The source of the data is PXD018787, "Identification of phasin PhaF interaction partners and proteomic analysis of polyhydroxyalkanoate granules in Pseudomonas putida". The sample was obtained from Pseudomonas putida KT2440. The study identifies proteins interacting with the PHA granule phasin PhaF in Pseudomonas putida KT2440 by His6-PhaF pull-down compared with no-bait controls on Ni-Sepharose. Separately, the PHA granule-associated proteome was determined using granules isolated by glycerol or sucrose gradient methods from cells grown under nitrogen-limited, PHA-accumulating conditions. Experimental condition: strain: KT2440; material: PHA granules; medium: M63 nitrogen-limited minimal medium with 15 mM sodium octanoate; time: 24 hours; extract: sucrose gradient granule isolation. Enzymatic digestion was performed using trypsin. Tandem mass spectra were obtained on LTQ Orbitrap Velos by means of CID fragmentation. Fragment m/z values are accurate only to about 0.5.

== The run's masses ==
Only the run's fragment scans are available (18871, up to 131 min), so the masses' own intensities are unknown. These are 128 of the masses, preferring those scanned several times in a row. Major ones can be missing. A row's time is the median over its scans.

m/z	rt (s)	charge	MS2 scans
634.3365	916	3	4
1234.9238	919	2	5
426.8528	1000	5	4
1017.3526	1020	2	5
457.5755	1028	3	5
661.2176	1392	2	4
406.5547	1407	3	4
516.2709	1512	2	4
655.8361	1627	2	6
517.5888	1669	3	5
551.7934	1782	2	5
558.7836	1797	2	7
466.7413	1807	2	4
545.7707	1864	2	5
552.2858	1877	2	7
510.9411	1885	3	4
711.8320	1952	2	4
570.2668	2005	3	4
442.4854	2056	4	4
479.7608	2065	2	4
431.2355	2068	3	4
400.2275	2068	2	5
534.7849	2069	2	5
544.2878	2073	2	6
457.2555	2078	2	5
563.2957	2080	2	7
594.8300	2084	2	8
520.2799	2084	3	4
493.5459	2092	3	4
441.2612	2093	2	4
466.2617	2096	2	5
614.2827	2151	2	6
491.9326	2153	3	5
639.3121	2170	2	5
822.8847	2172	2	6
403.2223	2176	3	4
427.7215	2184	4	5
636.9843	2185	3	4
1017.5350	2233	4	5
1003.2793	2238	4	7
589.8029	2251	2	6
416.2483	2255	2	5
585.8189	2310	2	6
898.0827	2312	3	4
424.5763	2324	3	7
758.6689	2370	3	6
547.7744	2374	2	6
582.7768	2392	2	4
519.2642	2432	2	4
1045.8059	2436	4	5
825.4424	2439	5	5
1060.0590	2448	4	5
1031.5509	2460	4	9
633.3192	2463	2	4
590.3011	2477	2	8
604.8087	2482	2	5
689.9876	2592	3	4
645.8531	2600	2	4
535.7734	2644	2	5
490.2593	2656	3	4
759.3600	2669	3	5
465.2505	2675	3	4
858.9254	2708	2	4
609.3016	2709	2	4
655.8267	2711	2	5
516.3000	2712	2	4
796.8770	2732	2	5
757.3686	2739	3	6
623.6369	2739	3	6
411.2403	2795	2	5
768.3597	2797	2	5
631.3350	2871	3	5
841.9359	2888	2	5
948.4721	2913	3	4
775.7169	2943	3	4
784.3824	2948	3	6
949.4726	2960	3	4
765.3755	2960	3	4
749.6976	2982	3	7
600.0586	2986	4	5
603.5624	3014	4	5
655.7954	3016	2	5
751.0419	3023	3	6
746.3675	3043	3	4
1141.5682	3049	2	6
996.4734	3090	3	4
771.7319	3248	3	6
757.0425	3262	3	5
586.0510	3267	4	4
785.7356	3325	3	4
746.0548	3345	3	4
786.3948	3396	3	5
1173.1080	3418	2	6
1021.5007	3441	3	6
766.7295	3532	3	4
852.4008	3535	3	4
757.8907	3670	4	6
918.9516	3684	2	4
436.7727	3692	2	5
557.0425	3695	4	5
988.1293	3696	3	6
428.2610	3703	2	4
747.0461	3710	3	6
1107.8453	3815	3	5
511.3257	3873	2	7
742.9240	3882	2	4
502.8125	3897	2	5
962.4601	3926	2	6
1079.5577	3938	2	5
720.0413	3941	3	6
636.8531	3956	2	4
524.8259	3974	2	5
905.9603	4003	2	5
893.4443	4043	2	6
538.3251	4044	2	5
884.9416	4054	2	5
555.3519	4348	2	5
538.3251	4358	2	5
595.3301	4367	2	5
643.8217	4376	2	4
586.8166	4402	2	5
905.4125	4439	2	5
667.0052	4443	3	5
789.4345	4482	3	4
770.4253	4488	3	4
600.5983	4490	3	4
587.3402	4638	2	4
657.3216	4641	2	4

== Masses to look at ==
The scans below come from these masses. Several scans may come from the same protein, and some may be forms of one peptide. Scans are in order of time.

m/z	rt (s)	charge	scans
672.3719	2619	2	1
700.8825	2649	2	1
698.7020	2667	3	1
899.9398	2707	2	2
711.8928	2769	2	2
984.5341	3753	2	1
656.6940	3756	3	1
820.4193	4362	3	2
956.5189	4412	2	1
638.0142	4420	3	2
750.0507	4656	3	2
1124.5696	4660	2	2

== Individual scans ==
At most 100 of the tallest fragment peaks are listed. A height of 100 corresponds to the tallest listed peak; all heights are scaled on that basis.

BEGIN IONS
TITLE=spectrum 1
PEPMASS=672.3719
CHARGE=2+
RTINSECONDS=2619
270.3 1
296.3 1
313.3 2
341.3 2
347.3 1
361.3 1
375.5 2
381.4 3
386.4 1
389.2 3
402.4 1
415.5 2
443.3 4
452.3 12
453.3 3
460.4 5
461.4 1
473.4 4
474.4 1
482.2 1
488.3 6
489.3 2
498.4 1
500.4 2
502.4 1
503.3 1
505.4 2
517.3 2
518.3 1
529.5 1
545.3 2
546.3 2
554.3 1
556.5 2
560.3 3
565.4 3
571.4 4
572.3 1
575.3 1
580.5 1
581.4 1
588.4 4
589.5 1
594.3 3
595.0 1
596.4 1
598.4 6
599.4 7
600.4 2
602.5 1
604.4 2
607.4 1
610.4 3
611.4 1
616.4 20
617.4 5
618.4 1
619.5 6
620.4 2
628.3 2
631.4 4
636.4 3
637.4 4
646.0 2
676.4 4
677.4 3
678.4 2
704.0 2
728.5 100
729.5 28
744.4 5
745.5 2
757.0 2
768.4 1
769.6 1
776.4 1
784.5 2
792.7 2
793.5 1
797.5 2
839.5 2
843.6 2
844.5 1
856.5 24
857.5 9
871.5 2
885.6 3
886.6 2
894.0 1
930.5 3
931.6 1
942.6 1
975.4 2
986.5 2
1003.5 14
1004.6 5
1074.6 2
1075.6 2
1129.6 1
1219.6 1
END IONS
Interpreted peaks: y7+ 728.5, y7+ isotope 729.5, y8+ 856.5, b6+ 616.4, y9+ 1003.5, y8+ isotope 857.5, b6-NH3+ 599.4, b5+ 488.3, b6-H2O+ 598.4, b6+ isotope 617.4, a5+ 460.4, y9+ isotope 1004.6, y6+ 631.4, y4+ 473.4, a6+ 588.4, y5+ 560.3, b4+ 341.3, b6-NH3+ isotope 600.4, y10+ 1074.6, y8-NH3+ 839.5, a4+ 313.3, a9+ 843.6, b5+ isotope 489.3, y4+ isotope 474.4
Possible sequences:
- VGLAFQPASAQVR - near certain

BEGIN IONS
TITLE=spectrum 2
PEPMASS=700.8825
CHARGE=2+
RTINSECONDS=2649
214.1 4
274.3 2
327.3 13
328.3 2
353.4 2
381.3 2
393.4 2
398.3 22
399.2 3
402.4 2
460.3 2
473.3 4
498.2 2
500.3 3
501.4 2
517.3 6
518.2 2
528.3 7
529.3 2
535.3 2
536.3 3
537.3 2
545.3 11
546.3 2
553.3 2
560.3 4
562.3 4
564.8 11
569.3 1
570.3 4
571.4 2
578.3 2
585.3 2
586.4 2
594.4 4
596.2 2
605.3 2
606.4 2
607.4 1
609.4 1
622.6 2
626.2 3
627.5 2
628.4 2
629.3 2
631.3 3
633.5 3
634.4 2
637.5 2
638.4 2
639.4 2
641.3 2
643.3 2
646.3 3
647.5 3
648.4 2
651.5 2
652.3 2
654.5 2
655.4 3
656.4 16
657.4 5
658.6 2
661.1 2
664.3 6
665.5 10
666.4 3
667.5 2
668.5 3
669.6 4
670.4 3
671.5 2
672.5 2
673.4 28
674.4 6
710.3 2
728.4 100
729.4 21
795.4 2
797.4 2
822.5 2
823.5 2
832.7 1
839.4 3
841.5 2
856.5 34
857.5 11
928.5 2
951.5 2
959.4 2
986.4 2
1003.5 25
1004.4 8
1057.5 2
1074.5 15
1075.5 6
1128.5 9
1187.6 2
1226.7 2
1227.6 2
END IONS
Compared with scan 1, this peptide measures about 57.02 Da heavier. Shared peaks include that scan's y4+, y5+, y6+, y7+, y8+, y9+ and y10+. Shifted by that mass: that scan's b4+ to 398.3, b5+ to 545.3, b6+ to 673.4.
Interpreted peaks: y7+ 728.4, y8+ 856.5, b6+ 673.4, y9+ 1003.5, b4+ 398.3, y7+ isotope 729.4, b6-NH3+ 656.4, y10+ 1074.5, b3+ 327.3, y8+ isotope 857.5, b5+ 545.3, y9+ isotope 1004.4, y10+ isotope 1075.5, b6+ isotope 674.4, a5+ 517.3, b6-NH3+ isotope 657.4, b2+ 214.1, y5+ 560.3, y4+ 473.3, y11++ 594.4, y6+ 631.3, b6-H2O+ 655.4, y8-NH3+ 839.4, b4+ isotope 399.2, y3+ 402.4, b5+ isotope 546.3, b8+ 841.5, y2+ 274.3
Possible sequences:
- (cam)-VGLAFQPASAQVR - likely

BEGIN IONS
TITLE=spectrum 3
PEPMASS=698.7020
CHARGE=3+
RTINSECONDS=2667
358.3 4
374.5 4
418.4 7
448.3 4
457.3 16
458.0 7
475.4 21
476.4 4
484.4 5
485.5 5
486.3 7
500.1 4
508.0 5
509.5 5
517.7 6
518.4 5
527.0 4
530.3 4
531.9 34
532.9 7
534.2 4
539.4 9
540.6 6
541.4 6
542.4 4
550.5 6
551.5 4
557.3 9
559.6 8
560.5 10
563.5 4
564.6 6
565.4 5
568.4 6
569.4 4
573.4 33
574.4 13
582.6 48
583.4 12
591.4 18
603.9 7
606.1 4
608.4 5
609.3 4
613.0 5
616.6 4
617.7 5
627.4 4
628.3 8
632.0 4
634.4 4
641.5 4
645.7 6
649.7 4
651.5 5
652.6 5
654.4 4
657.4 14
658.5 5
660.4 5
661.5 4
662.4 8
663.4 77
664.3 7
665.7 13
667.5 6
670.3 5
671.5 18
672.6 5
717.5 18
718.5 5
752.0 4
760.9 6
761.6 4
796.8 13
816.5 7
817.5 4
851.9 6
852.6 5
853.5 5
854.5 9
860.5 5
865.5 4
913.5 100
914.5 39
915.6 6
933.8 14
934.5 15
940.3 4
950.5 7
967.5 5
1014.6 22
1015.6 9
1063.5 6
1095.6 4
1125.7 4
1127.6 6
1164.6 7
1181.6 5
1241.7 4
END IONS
Interpreted peaks: y9+ 913.5, b11-H2O++ 582.6, y9+ isotope 914.5, y10+ 1014.6, b9-H2O++ or a4+ 475.4, y7+ 717.5, b11++ 591.4, y9++ 457.3, y18++ 933.8, y16++ or b15++ 796.8, y10+ isotope 1015.6, b5-NH3+ 557.3, b6-NH3+ 628.3, y8+ 816.5, y11+ 1127.6, b8+ 853.5, b11+ 1181.6, b9+ 967.5, y7+ isotope 718.5, y8+ isotope 817.5, y12+ 1241.7
Possible sequences:
- QVM(ox)QAAAHNLTPVTLELGGK - near certain

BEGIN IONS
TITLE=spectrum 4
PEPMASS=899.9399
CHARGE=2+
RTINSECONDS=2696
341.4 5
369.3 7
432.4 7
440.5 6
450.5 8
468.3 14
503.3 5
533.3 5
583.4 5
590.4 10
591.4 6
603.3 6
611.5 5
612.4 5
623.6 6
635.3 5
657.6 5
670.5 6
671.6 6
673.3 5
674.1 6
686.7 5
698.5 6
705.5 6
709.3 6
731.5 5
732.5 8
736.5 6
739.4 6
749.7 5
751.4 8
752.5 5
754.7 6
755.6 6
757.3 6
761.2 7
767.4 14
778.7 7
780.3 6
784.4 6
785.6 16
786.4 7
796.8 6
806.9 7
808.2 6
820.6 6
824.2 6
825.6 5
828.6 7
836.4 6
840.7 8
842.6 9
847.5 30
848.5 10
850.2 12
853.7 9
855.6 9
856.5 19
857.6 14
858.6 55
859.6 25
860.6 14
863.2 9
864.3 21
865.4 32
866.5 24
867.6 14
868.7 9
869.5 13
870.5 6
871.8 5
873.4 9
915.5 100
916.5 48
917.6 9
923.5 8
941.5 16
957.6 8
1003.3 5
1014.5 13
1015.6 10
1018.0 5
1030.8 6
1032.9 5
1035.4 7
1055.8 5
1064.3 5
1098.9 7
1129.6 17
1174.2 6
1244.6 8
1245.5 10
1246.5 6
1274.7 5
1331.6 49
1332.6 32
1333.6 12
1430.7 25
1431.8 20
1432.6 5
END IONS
Interpreted peaks: y8+ 915.5, y12+ 1331.6, y8+ isotope 916.5, y12+ isotope 1332.6, y16-H2O++ 847.5, y13+ 1430.7, y13+ isotope 1431.8, y16++ or a9+ 856.5, y10+ 1129.6, b8-H2O+ 767.4, b5+ 468.3, y9+ 1014.5, y5+ 590.4, y9+ isotope 1015.6, y11+ 1244.6, y3+ 432.4, b4+ 369.3, y6+ 705.5, b7+ 670.5, y4+ 503.3
Possible sequences:
- SPAIVSDDVPLDSAAE(cam)R - toss-up
- SPAIVSDDVPLD(cam)SAAER - long shot
Too few site-determining ions to place the modification firmly.

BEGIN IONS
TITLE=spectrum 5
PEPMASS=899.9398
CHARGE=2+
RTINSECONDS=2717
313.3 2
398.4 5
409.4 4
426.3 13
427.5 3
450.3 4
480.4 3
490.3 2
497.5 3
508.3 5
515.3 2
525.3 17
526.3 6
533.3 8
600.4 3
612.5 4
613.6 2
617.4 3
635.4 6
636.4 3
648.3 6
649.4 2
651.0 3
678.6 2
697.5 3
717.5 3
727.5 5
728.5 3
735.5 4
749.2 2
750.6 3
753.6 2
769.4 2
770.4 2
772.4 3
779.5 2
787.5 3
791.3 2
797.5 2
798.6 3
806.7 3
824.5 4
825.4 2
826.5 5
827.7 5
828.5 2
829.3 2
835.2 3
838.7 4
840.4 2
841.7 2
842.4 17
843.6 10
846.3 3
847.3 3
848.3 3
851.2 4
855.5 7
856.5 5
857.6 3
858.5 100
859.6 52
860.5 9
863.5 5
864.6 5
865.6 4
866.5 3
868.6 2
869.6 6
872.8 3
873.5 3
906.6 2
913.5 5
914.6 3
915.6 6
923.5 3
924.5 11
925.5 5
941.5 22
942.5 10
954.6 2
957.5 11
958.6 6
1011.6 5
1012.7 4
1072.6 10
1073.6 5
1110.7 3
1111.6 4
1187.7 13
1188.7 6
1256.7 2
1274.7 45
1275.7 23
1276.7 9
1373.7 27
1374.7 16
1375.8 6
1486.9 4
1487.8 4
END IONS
Interpreted peaks: y8+ 858.5, y8+ isotope 859.6, y12+ 1274.7, y13+ 1373.7, y12+ isotope 1275.7, b9+ 941.5, b8+ 842.4, b5+ 525.3, y13+ isotope 1374.7, b4+ 426.3, y11+ 1187.7, b9-NH3+ 924.5, y9+ 957.5, b9+ isotope 942.5, b8+ isotope 843.6, y10+ 1072.6, y5+ 533.3, y11+ isotope 1188.7, y6+ 648.3, y9+ isotope 958.6, b5+ isotope 526.3, a4+ 398.4, y10+ isotope 1073.6, a9+ 913.5, b7+ 727.5, b9-NH3+ isotope 925.5, y14+ isotope 1487.8, b6+ 612.5, b8-H2O+ 824.5, y14+ 1486.9, b9-H2O+ 923.5, b4+ isotope 427.5, b7+ isotope 728.5, y12-H2O+ 1256.7, y5-H2O+ 515.3, b8-H2O+ isotope 825.4, y8-H2O+ 840.4, b3+ 313.3, y6+ isotope 649.4, b6+ isotope 613.6
Possible sequences:
- (cam)-SPAIVSDDVPLDSAAER - likely

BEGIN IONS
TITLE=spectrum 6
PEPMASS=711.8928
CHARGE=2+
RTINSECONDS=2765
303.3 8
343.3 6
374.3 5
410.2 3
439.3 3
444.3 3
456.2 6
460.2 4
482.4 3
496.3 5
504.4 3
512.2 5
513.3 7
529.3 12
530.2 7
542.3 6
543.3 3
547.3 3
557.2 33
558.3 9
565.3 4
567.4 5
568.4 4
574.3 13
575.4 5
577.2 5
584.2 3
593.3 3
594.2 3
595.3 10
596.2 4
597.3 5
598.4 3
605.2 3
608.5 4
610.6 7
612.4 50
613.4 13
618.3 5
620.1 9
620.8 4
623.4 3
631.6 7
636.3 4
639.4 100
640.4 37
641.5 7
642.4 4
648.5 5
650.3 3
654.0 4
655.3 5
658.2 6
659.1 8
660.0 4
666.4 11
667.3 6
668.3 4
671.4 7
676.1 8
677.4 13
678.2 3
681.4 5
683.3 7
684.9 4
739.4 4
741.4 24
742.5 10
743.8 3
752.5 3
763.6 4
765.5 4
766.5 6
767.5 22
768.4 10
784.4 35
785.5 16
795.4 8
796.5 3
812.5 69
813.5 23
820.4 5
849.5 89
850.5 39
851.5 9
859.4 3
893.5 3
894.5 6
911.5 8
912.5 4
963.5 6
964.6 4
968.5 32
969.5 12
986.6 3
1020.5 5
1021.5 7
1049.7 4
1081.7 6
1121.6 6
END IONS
Interpreted peaks: y6+ 639.4, y8+ 849.5, y8+ isotope 850.5, y6+ isotope 640.4, b8+ 784.4, b6-NH3+ 557.2, b8-NH3+ 767.5, b8+ isotope 785.5, b6+ 574.3, b8-NH3+ isotope 768.4, y12++ 620.1, b6-NH3+ isotope 558.3, y2+ 303.3, b7+ 671.4, y9+ 963.5, y5+ 542.3, b6+ isotope 575.4, y3+ 374.3, y10+ 1020.5, y9+ isotope 964.6, b5+ 460.2, y7+ 752.5
Possible sequences:
- LAFAGNPLPPAAQR - near certain

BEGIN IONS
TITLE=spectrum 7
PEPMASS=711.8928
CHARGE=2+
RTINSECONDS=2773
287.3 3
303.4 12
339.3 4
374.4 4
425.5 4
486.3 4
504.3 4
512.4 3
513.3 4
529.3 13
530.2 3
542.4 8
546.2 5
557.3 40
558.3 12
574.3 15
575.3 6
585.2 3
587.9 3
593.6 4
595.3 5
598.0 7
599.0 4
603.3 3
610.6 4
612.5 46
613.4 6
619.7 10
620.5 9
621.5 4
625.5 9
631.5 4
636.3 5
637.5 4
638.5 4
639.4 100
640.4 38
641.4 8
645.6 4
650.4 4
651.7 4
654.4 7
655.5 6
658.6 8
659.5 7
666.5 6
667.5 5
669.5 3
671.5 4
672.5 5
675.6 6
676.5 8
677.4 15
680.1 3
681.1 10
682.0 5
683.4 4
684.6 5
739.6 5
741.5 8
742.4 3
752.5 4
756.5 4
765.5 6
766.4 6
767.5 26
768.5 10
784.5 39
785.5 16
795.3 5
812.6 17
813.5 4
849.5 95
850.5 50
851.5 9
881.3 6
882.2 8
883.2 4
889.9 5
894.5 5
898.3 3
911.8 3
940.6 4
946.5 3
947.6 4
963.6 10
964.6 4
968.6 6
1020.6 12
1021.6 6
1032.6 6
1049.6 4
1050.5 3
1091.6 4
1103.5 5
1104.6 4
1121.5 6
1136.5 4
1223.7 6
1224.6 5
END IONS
The same precursor as scan 6 and at about the same time. Shared peaks include scan 6's y3+, y5+, y6+, y7+, y8+, y9+, y10+ and y12++.
Interpreted peaks: y6+ 639.4, y8+ 849.5, y8+ isotope 850.5, b6-NH3+ 557.3, b8+ 784.5, y6+ isotope 640.4, b8-NH3+ 767.5, b8+ isotope 785.5, b6+ 574.3, y2+ 303.4, y10+ 1020.6, b6-NH3+ isotope 558.3, b8-NH3+ isotope 768.5, y9+ 963.6, y12++ 619.7, y5+ 542.4, b7-NH3+ 654.4, b8-H2O+ 766.4, b11-NH3+ 1032.6, b6+ isotope 575.3, b11+ 1049.6, a8+ 756.5, y7+ 752.5, b7+ 671.5, y3+ 374.4, y9+ isotope 964.6, y11+ 1091.6, y9-NH3+ 946.5, b11+ isotope 1050.5
Possible sequences:
- LAFAGNPLPPAAQR - near certain

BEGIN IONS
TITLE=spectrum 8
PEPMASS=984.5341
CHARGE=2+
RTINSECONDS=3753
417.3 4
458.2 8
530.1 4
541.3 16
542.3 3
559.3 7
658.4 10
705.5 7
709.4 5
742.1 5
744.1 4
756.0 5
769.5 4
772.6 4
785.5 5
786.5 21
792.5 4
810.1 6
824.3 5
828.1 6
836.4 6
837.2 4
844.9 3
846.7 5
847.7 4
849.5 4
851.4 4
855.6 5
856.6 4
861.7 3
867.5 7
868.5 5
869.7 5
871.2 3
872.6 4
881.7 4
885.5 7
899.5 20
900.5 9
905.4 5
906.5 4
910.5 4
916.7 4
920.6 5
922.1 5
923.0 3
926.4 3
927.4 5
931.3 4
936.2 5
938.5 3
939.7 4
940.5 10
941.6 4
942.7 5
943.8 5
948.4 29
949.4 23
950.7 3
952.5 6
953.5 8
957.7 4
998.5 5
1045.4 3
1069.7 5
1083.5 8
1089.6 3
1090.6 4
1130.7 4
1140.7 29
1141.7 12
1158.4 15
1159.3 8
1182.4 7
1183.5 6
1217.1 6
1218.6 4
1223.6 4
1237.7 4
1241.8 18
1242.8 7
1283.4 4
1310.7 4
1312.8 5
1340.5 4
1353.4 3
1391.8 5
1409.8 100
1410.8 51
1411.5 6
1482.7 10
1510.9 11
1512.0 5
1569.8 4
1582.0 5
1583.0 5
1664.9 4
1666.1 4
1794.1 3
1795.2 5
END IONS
Interpreted peaks: y13+ 1409.8, y13+ isotope 1410.8, y10+ 1140.7, y6+ 786.5, y7+ 899.5, y11+ 1241.8, b5-H2O+ 541.3, y10+ isotope 1141.7, y14+ 1510.9, y5+ 658.4, y7+ isotope 900.5, y8-NH3+ 953.5, b4+ 458.2, y9+ 1083.5, b9+ 885.5, y11+ isotope 1242.8, b9-H2O+ 867.5, b5+ 559.3, y8-H2O+ 952.5, b11+ 1069.7, b10+ 998.5, y15+ 1582.0, y13-H2O+ 1391.8, y12+ 1312.8, y14+ isotope 1512.0, b7-H2O+ 709.4, y15+ isotope 1583.0, b13+ 1310.7, b16+ 1664.9, y3+ 417.3, y11-H2O+ 1223.6, y6-NH3+ 769.5, b16+ isotope 1666.1, b17+ 1794.1, b5-H2O+ isotope 542.3
Possible sequences:
- (cam)-LSEATPATGLALQQLLER - likely
- LSE(cam)ATPATGLALQQLLER - long shot
Too few site-determining ions to place the modification firmly.

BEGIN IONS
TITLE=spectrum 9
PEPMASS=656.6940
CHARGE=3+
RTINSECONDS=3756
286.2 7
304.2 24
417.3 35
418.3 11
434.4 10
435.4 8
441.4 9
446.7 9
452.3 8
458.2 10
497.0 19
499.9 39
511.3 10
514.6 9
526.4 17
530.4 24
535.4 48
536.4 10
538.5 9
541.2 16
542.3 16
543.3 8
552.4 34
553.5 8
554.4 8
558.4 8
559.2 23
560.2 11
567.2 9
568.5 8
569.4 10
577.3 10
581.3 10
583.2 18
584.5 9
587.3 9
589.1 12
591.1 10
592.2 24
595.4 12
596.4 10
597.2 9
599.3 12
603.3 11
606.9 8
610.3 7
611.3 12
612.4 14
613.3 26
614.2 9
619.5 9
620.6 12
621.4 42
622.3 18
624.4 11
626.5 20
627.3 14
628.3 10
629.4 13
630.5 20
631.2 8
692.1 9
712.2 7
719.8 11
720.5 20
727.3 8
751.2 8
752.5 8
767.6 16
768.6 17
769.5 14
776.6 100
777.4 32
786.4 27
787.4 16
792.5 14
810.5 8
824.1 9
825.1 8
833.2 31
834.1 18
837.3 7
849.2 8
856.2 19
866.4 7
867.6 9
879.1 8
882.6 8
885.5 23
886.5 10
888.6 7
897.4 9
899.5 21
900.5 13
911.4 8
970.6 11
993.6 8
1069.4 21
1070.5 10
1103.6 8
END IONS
Interpreted peaks: b15++ 776.6, b11++ 535.4, y11++ 621.4, b10++ 499.9, y3+ 417.3, b16++ 833.2, y6+ 786.4, y2+ 304.2, y4+ 530.4, b9+ 885.5, b5+ 559.2, b11+ 1069.4, y7+ or y17++ 899.5, y16++ 856.2, b5-H2O+ 541.2, y6+ isotope 787.4, b5+ isotope 560.2, y8+ 970.6, y3+ isotope 418.3, b4+ 458.2, b9+ isotope 886.5, b11+ isotope 1070.5, b7+ 727.3, b8-H2O+ 810.5, y2-H2O+ 286.2, b17-H2O++ 888.6
Possible sequences:
- (cam)-LSEATPATGLALQQLLER - toss-up
- LSE(cam)ATPATGLALQQLLER - long shot
Too few site-determining ions to place the modification firmly.

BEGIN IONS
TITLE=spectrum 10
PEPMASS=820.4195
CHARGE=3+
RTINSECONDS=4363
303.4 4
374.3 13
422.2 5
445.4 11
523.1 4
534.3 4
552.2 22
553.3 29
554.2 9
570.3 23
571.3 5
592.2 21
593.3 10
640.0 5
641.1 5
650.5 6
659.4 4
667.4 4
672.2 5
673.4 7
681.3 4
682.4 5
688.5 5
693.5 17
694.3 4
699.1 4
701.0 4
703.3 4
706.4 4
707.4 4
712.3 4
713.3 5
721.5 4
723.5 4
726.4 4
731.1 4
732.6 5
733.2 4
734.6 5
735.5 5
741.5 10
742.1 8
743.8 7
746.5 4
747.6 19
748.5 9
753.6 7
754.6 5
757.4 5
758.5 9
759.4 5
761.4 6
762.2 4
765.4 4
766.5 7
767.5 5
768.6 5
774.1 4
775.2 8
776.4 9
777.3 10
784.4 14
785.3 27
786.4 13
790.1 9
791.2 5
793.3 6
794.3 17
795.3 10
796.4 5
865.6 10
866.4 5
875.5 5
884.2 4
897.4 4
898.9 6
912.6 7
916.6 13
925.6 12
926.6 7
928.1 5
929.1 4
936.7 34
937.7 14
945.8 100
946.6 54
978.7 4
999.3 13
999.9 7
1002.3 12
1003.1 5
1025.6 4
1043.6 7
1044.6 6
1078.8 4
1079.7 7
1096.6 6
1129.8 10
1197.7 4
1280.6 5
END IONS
Interpreted peaks: y17++ 945.8, y17-H2O++ 936.7, b6-NH3+ 553.3, b6+ 570.3, y5+ 592.2, y6+ 693.5, y7+ 794.3, b19-H2O++ 999.3, y3+ 374.3, b18-H2O++ 925.6, y18++ 1002.3, y4+ 445.4, b14++ 741.5, y5+ isotope 593.3, y21++ 1129.8, y7+ isotope 795.3, y8+ 865.6, b6-NH3+ isotope 554.2, y7-H2O+ 776.4, y14-H2O++ 790.1, y8+ isotope 866.4, b6+ isotope 571.3, b7+ 667.4, y6+ isotope 694.3, y2+ 303.4, y9+ 978.7, b8-H2O+ 746.5
Possible sequences:
- NSPSALPPVQFDLDLATTFAAQR - near certain

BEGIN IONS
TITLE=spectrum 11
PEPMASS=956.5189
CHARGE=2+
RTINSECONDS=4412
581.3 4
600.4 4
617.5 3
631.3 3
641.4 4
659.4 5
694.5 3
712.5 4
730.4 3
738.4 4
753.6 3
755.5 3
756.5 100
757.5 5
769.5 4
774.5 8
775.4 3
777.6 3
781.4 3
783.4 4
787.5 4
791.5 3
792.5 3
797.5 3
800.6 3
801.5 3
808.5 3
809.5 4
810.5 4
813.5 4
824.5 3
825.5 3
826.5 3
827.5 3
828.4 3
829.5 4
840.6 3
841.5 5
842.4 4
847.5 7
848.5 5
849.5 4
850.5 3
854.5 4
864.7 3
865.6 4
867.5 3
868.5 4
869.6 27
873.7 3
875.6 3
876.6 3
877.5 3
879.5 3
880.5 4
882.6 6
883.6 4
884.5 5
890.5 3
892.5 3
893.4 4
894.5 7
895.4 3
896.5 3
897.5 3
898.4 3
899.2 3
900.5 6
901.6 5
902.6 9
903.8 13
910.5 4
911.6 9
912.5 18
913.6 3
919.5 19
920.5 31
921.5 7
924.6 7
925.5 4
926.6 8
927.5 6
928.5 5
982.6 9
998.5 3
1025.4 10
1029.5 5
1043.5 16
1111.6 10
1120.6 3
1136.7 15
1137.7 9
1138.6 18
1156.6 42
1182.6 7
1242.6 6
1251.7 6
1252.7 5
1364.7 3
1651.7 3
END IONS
Interpreted peaks: y7+ 756.5, b11+ 1156.6, y8+ 869.6, b11-H2O+ 1138.6, b10+ 1043.5, b10-H2O+ 1025.4, y10+ 1111.6, y9+ 982.6, y11+ 1182.6, y6+ 659.4, y7+ isotope 757.5, b8-H2O+ 783.4, y6-H2O+ 641.4, y7-H2O+ 738.4, b7+ 730.4
Possible sequences:
- SADETLLAELLPSVQGLR - near certain

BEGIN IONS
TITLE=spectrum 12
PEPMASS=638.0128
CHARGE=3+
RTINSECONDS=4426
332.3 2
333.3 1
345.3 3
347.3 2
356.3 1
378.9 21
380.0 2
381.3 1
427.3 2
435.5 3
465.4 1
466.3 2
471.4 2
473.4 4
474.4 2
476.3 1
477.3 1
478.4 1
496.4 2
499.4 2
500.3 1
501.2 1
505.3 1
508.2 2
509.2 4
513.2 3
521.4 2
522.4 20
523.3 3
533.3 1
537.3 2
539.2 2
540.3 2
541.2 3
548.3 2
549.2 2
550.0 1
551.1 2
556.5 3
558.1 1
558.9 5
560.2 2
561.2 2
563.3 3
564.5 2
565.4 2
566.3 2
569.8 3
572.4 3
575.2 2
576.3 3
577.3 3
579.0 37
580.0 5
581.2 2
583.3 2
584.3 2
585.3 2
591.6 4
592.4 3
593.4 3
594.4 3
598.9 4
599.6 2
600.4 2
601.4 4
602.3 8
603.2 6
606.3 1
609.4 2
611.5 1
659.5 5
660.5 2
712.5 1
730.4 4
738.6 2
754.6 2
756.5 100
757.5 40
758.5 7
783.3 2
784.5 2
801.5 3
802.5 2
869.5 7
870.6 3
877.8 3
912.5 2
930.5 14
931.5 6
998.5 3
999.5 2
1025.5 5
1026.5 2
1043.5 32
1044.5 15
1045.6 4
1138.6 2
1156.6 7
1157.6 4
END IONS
Same neutral mass as scan 11, in a different charge state and at about the same time. Shared peaks include that scan's b7+, b10+, b11+, y6+ and y7+.
Interpreted peaks: y7+ 756.5, y7+ isotope 757.5, b11++ 579.0, b10+ 1043.5, y7++ 378.9, b10++ 522.4, b10+ isotope 1044.5, b9+ 930.5, b11+ 1156.6, b9+ isotope 931.5, y6+ 659.5, b10-H2O+ 1025.5, b7+ 730.4, b11+ isotope 1157.6, y4+ 473.4, y5+ 572.4, y10++ 556.5, y3+ 345.3, b8+ 801.5, y6+ isotope 660.5, b8+ isotope 802.5, b10-H2O+ isotope 1026.5
Possible sequences:
- SADETLLAELLPSVQGLR - near certain

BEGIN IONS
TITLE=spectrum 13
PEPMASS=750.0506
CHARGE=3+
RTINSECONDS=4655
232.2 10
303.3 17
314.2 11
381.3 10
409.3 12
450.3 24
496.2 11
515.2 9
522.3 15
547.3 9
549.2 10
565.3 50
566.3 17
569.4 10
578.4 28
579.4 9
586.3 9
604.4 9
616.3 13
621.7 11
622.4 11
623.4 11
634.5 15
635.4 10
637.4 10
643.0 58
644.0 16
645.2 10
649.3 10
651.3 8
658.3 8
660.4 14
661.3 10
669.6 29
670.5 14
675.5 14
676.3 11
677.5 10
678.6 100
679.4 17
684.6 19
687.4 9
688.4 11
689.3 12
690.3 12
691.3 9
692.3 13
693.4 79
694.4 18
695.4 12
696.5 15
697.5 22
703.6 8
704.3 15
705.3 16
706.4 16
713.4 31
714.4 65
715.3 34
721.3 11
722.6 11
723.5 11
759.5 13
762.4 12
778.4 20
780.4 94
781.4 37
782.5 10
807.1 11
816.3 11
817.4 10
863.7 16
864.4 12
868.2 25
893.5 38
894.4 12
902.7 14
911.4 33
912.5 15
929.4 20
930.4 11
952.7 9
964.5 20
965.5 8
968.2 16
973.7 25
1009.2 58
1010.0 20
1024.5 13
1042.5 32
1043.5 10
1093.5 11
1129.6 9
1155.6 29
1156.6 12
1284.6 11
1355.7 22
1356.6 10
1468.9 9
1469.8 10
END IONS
Interpreted peaks: b13++ 678.6, y7+ 780.4, y6+ 693.4, b12++ 643.0, b19++ 1009.2, y5+ 565.3, y8+ 893.5, y7+ isotope 781.4, y17++ 911.4, b10+ 1042.5, b11+ 1155.6, b11++ 578.4, y16++ 868.2, b18++ 973.7, y4+ 450.3, b13+ 1355.7, b9+ 929.4, b15++ 778.4, y9+ 964.5, y6+ isotope 694.4, y3+ 303.3, y5+ isotope 566.3, y18++ 968.2, y12++ 660.4, y19++ or b10-H2O+ 1024.5, b11+ isotope 1156.6, y7-H2O+ 762.4, y8+ isotope 894.4, b9+ isotope 930.4, b12+ 1284.6, y10+ 1093.5, b3+ 314.2, b13+ isotope 1356.6, b10+ isotope 1043.5, y2+ 232.2, b14+ isotope 1469.8, y10++ or y5-H2O+ 547.3, b14+ 1468.9, y9+ isotope 965.5
Possible sequences:
- EALLSSQAELIEAISQDFAGR - near certain

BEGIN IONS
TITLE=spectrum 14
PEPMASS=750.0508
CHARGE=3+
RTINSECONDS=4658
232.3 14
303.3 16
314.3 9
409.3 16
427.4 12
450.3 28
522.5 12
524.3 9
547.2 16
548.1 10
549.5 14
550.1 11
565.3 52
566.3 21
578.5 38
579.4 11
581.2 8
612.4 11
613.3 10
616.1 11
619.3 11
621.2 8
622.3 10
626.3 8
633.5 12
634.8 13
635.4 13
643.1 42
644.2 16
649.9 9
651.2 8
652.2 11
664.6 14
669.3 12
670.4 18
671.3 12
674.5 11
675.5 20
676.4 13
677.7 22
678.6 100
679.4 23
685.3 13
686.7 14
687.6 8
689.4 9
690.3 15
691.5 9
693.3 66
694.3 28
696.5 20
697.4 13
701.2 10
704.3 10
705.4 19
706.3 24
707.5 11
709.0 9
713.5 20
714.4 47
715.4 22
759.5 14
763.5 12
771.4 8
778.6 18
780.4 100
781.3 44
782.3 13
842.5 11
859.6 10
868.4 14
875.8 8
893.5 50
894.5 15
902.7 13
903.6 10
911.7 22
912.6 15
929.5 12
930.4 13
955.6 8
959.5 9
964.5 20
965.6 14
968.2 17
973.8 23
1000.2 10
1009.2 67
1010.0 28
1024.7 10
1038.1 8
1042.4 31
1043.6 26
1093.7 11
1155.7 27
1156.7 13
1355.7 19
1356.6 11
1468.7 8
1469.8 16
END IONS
Same precursor as scan 13 and at about the same time. Recurring here: scan 13's y4+, y5+, y6+, y7+, y8+, y9+, y17++ and y18++.
Interpreted peaks: y7+ 780.4, b13++ 678.6, b19++ 1009.2, y6+ 693.3, y5+ 565.3, y8+ 893.5, y7+ isotope 781.3, b12++ 643.1, b11++ 578.5, b10+ 1042.4, y6+ isotope 694.3, y4+ 450.3, b11+ 1155.7, b18++ 973.8, y17++ 911.7, y5+ isotope 566.3, y9+ 964.5, b13+ 1355.7, b15++ 778.6, y18++ 968.2, y3+ 303.3, b4-H2O+ 409.3, y8+ isotope 894.5, y9+ isotope 965.6, y2+ 232.3, b11+ isotope 1156.7, b4+ 427.4, b9+ 929.5, b16++ 842.5, b13+ isotope 1356.6, b19-H2O++ 1000.2, y19++ 1024.7, b3+ 314.3, b14+ 1468.7
Possible sequences:
- EALLSSQAELIEAISQDFAGR - near certain

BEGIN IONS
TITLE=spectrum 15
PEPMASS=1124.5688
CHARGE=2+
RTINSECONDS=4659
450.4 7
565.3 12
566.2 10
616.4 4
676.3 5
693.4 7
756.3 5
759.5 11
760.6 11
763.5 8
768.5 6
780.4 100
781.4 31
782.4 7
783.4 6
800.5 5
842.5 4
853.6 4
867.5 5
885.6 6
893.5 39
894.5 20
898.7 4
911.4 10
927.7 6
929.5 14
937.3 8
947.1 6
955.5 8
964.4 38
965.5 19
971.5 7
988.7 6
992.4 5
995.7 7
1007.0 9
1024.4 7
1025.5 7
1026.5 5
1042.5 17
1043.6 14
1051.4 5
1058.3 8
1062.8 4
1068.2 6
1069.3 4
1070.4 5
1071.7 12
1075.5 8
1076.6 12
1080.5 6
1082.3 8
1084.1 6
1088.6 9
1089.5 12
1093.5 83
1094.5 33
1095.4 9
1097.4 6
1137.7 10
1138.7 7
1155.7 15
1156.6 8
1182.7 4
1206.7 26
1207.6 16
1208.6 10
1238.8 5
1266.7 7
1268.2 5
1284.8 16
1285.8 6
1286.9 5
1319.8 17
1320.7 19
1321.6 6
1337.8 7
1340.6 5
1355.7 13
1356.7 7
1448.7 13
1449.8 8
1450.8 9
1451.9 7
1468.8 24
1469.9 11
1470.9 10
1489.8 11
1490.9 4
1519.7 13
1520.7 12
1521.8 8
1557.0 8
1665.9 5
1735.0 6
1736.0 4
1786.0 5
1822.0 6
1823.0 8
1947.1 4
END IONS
Same neutral mass as scan 13, in a different charge state and at about the same time. The peaks in common include scan 13's b14+, y4+, y5+, y6+, y7+, y8+, y9+ and y10+.
Interpreted peaks: y7+ 780.4, y10+ 1093.5, y8+ 893.5, y9+ 964.4, y10+ isotope 1094.5, y7+ isotope 781.4, y11+ 1206.7, b14+ 1468.8, y8+ isotope 894.5, y9+ isotope 965.5, y12+ 1319.8, b10+ 1042.5, b12+ 1284.8, y11+ isotope 1207.6, b11+ 1155.7, b10+ isotope 1043.6, b9+ 929.5, y14+ 1519.7, y13+ 1448.7, b13+ 1355.7, y5+ 565.3, y14+ isotope 1520.7, b14+ isotope 1469.9, b9-H2O+ or y17++ 911.4, b11-H2O+ 1137.7, b14-H2O+ 1450.8, y10-H2O+ 1075.5, y13+ isotope 1449.8, b11+ isotope 1156.6, b13+ isotope 1356.7, b13-H2O+ 1337.8, b12-H2O+ 1266.7, y6+ 693.4, y4+ 450.4, b12+ isotope 1285.8, y16+ 1735.0, y17+ 1822.0, b16-H2O+ 1665.9, b8+ 800.5, y6-NH3+ 676.3, y16+ isotope 1736.0
Possible sequences:
- EALLSSQAELIEAISQDFAGR - near certain

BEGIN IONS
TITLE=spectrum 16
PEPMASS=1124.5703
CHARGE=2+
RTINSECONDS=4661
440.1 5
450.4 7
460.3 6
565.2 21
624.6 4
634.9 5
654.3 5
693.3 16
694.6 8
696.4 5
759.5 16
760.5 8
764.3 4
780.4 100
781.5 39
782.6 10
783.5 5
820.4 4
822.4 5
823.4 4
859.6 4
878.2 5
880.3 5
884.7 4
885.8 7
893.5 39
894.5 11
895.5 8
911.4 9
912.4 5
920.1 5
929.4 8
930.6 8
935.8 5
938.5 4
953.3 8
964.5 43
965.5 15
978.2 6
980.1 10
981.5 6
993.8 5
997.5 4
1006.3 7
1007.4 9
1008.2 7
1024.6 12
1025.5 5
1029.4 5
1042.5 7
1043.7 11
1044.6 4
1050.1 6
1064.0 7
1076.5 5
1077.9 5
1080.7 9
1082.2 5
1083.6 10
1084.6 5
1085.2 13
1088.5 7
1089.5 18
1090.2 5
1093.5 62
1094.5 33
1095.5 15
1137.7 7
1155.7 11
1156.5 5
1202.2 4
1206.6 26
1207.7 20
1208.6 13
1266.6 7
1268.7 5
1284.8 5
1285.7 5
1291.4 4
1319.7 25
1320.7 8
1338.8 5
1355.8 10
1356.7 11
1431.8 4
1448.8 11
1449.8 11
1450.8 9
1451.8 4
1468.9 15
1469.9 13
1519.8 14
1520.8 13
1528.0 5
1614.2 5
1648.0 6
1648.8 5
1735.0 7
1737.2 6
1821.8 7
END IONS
The same precursor as scan 15 and at about the same time. Recurring here: that scan's y9+, y10+, y11+, y12+, y13+, y14+, y16+ and y17+.
Interpreted peaks: y7+ 780.4, y10+ 1093.5, y9+ 964.5, y7+ isotope 781.5, y8+ 893.5, y10+ isotope 1094.5, y11+ 1206.6, y12+ 1319.7, y5+ 565.2, y11+ isotope 1207.7, y6+ 693.3, b14+ 1468.9, y9+ isotope 965.5, y14+ 1519.8, y14+ isotope 1520.8, b14+ isotope 1469.9, b10-H2O+ or y19++ 1024.6, b11+ 1155.7, y13+ 1448.8, y13+ isotope 1449.8, b13+ isotope 1356.7, y8+ isotope 894.5, b13+ 1355.8, b9-H2O+ or y17++ 911.4, y12+ isotope 1320.7, b9+ 929.4, b10+ 1042.5, b12-H2O+ 1266.6, y4+ 450.4, y17+ 1821.8, b11-H2O+ 1137.7, y16+ 1735.0, y15+ 1648.0, y10-NH3+ 1076.5, b12+ 1284.8, b13-NH3+ 1338.8, y15+ isotope 1648.8, y13-NH3+ 1431.8
Possible sequences:
- EALLSSQAELIEAISQDFAGR - near certain

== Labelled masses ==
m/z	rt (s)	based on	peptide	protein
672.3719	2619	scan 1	VGLAFQPASAQVR	calB
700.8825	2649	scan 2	(cam)-VGLAFQPASAQVR (uncertain)	calB, if the peptide is right
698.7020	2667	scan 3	QVM(ox)QAAAHNLTPVTLELGGK	calB
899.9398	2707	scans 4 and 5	(cam)-SPAIVSDDVPLDSAAER (uncertain)	calB, if the peptide is right
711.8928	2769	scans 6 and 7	LAFAGNPLPPAAQR	calB
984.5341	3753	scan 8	(cam)-LSEATPATGLALQQLLER (uncertain)	calB, if the peptide is right
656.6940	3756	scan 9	(cam)-LSEATPATGLALQQLLER (uncertain)	calB, if the peptide is right
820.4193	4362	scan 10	NSPSALPPVQFDLDLATTFAAQR	calB
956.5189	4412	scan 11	SADETLLAELLPSVQGLR	calB
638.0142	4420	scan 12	SADETLLAELLPSVQGLR	calB
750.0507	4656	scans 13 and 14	EALLSSQAELIEAISQDFAGR	calB
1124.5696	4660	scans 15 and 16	EALLSSQAELIEAISQDFAGR	calB

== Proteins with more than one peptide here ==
- Scans 1, 3, 6, 7, 10, 11, 12, 13, 14, 15 and 16: 6 peptides of Aldehyde dehydrogenase (calB, Q88CR0). These scans cover residues 2-38, 47-85, 102-114 and 208-227 of its 476 residues. Scans 2, 4, 5, 8 and 9 may belong here too.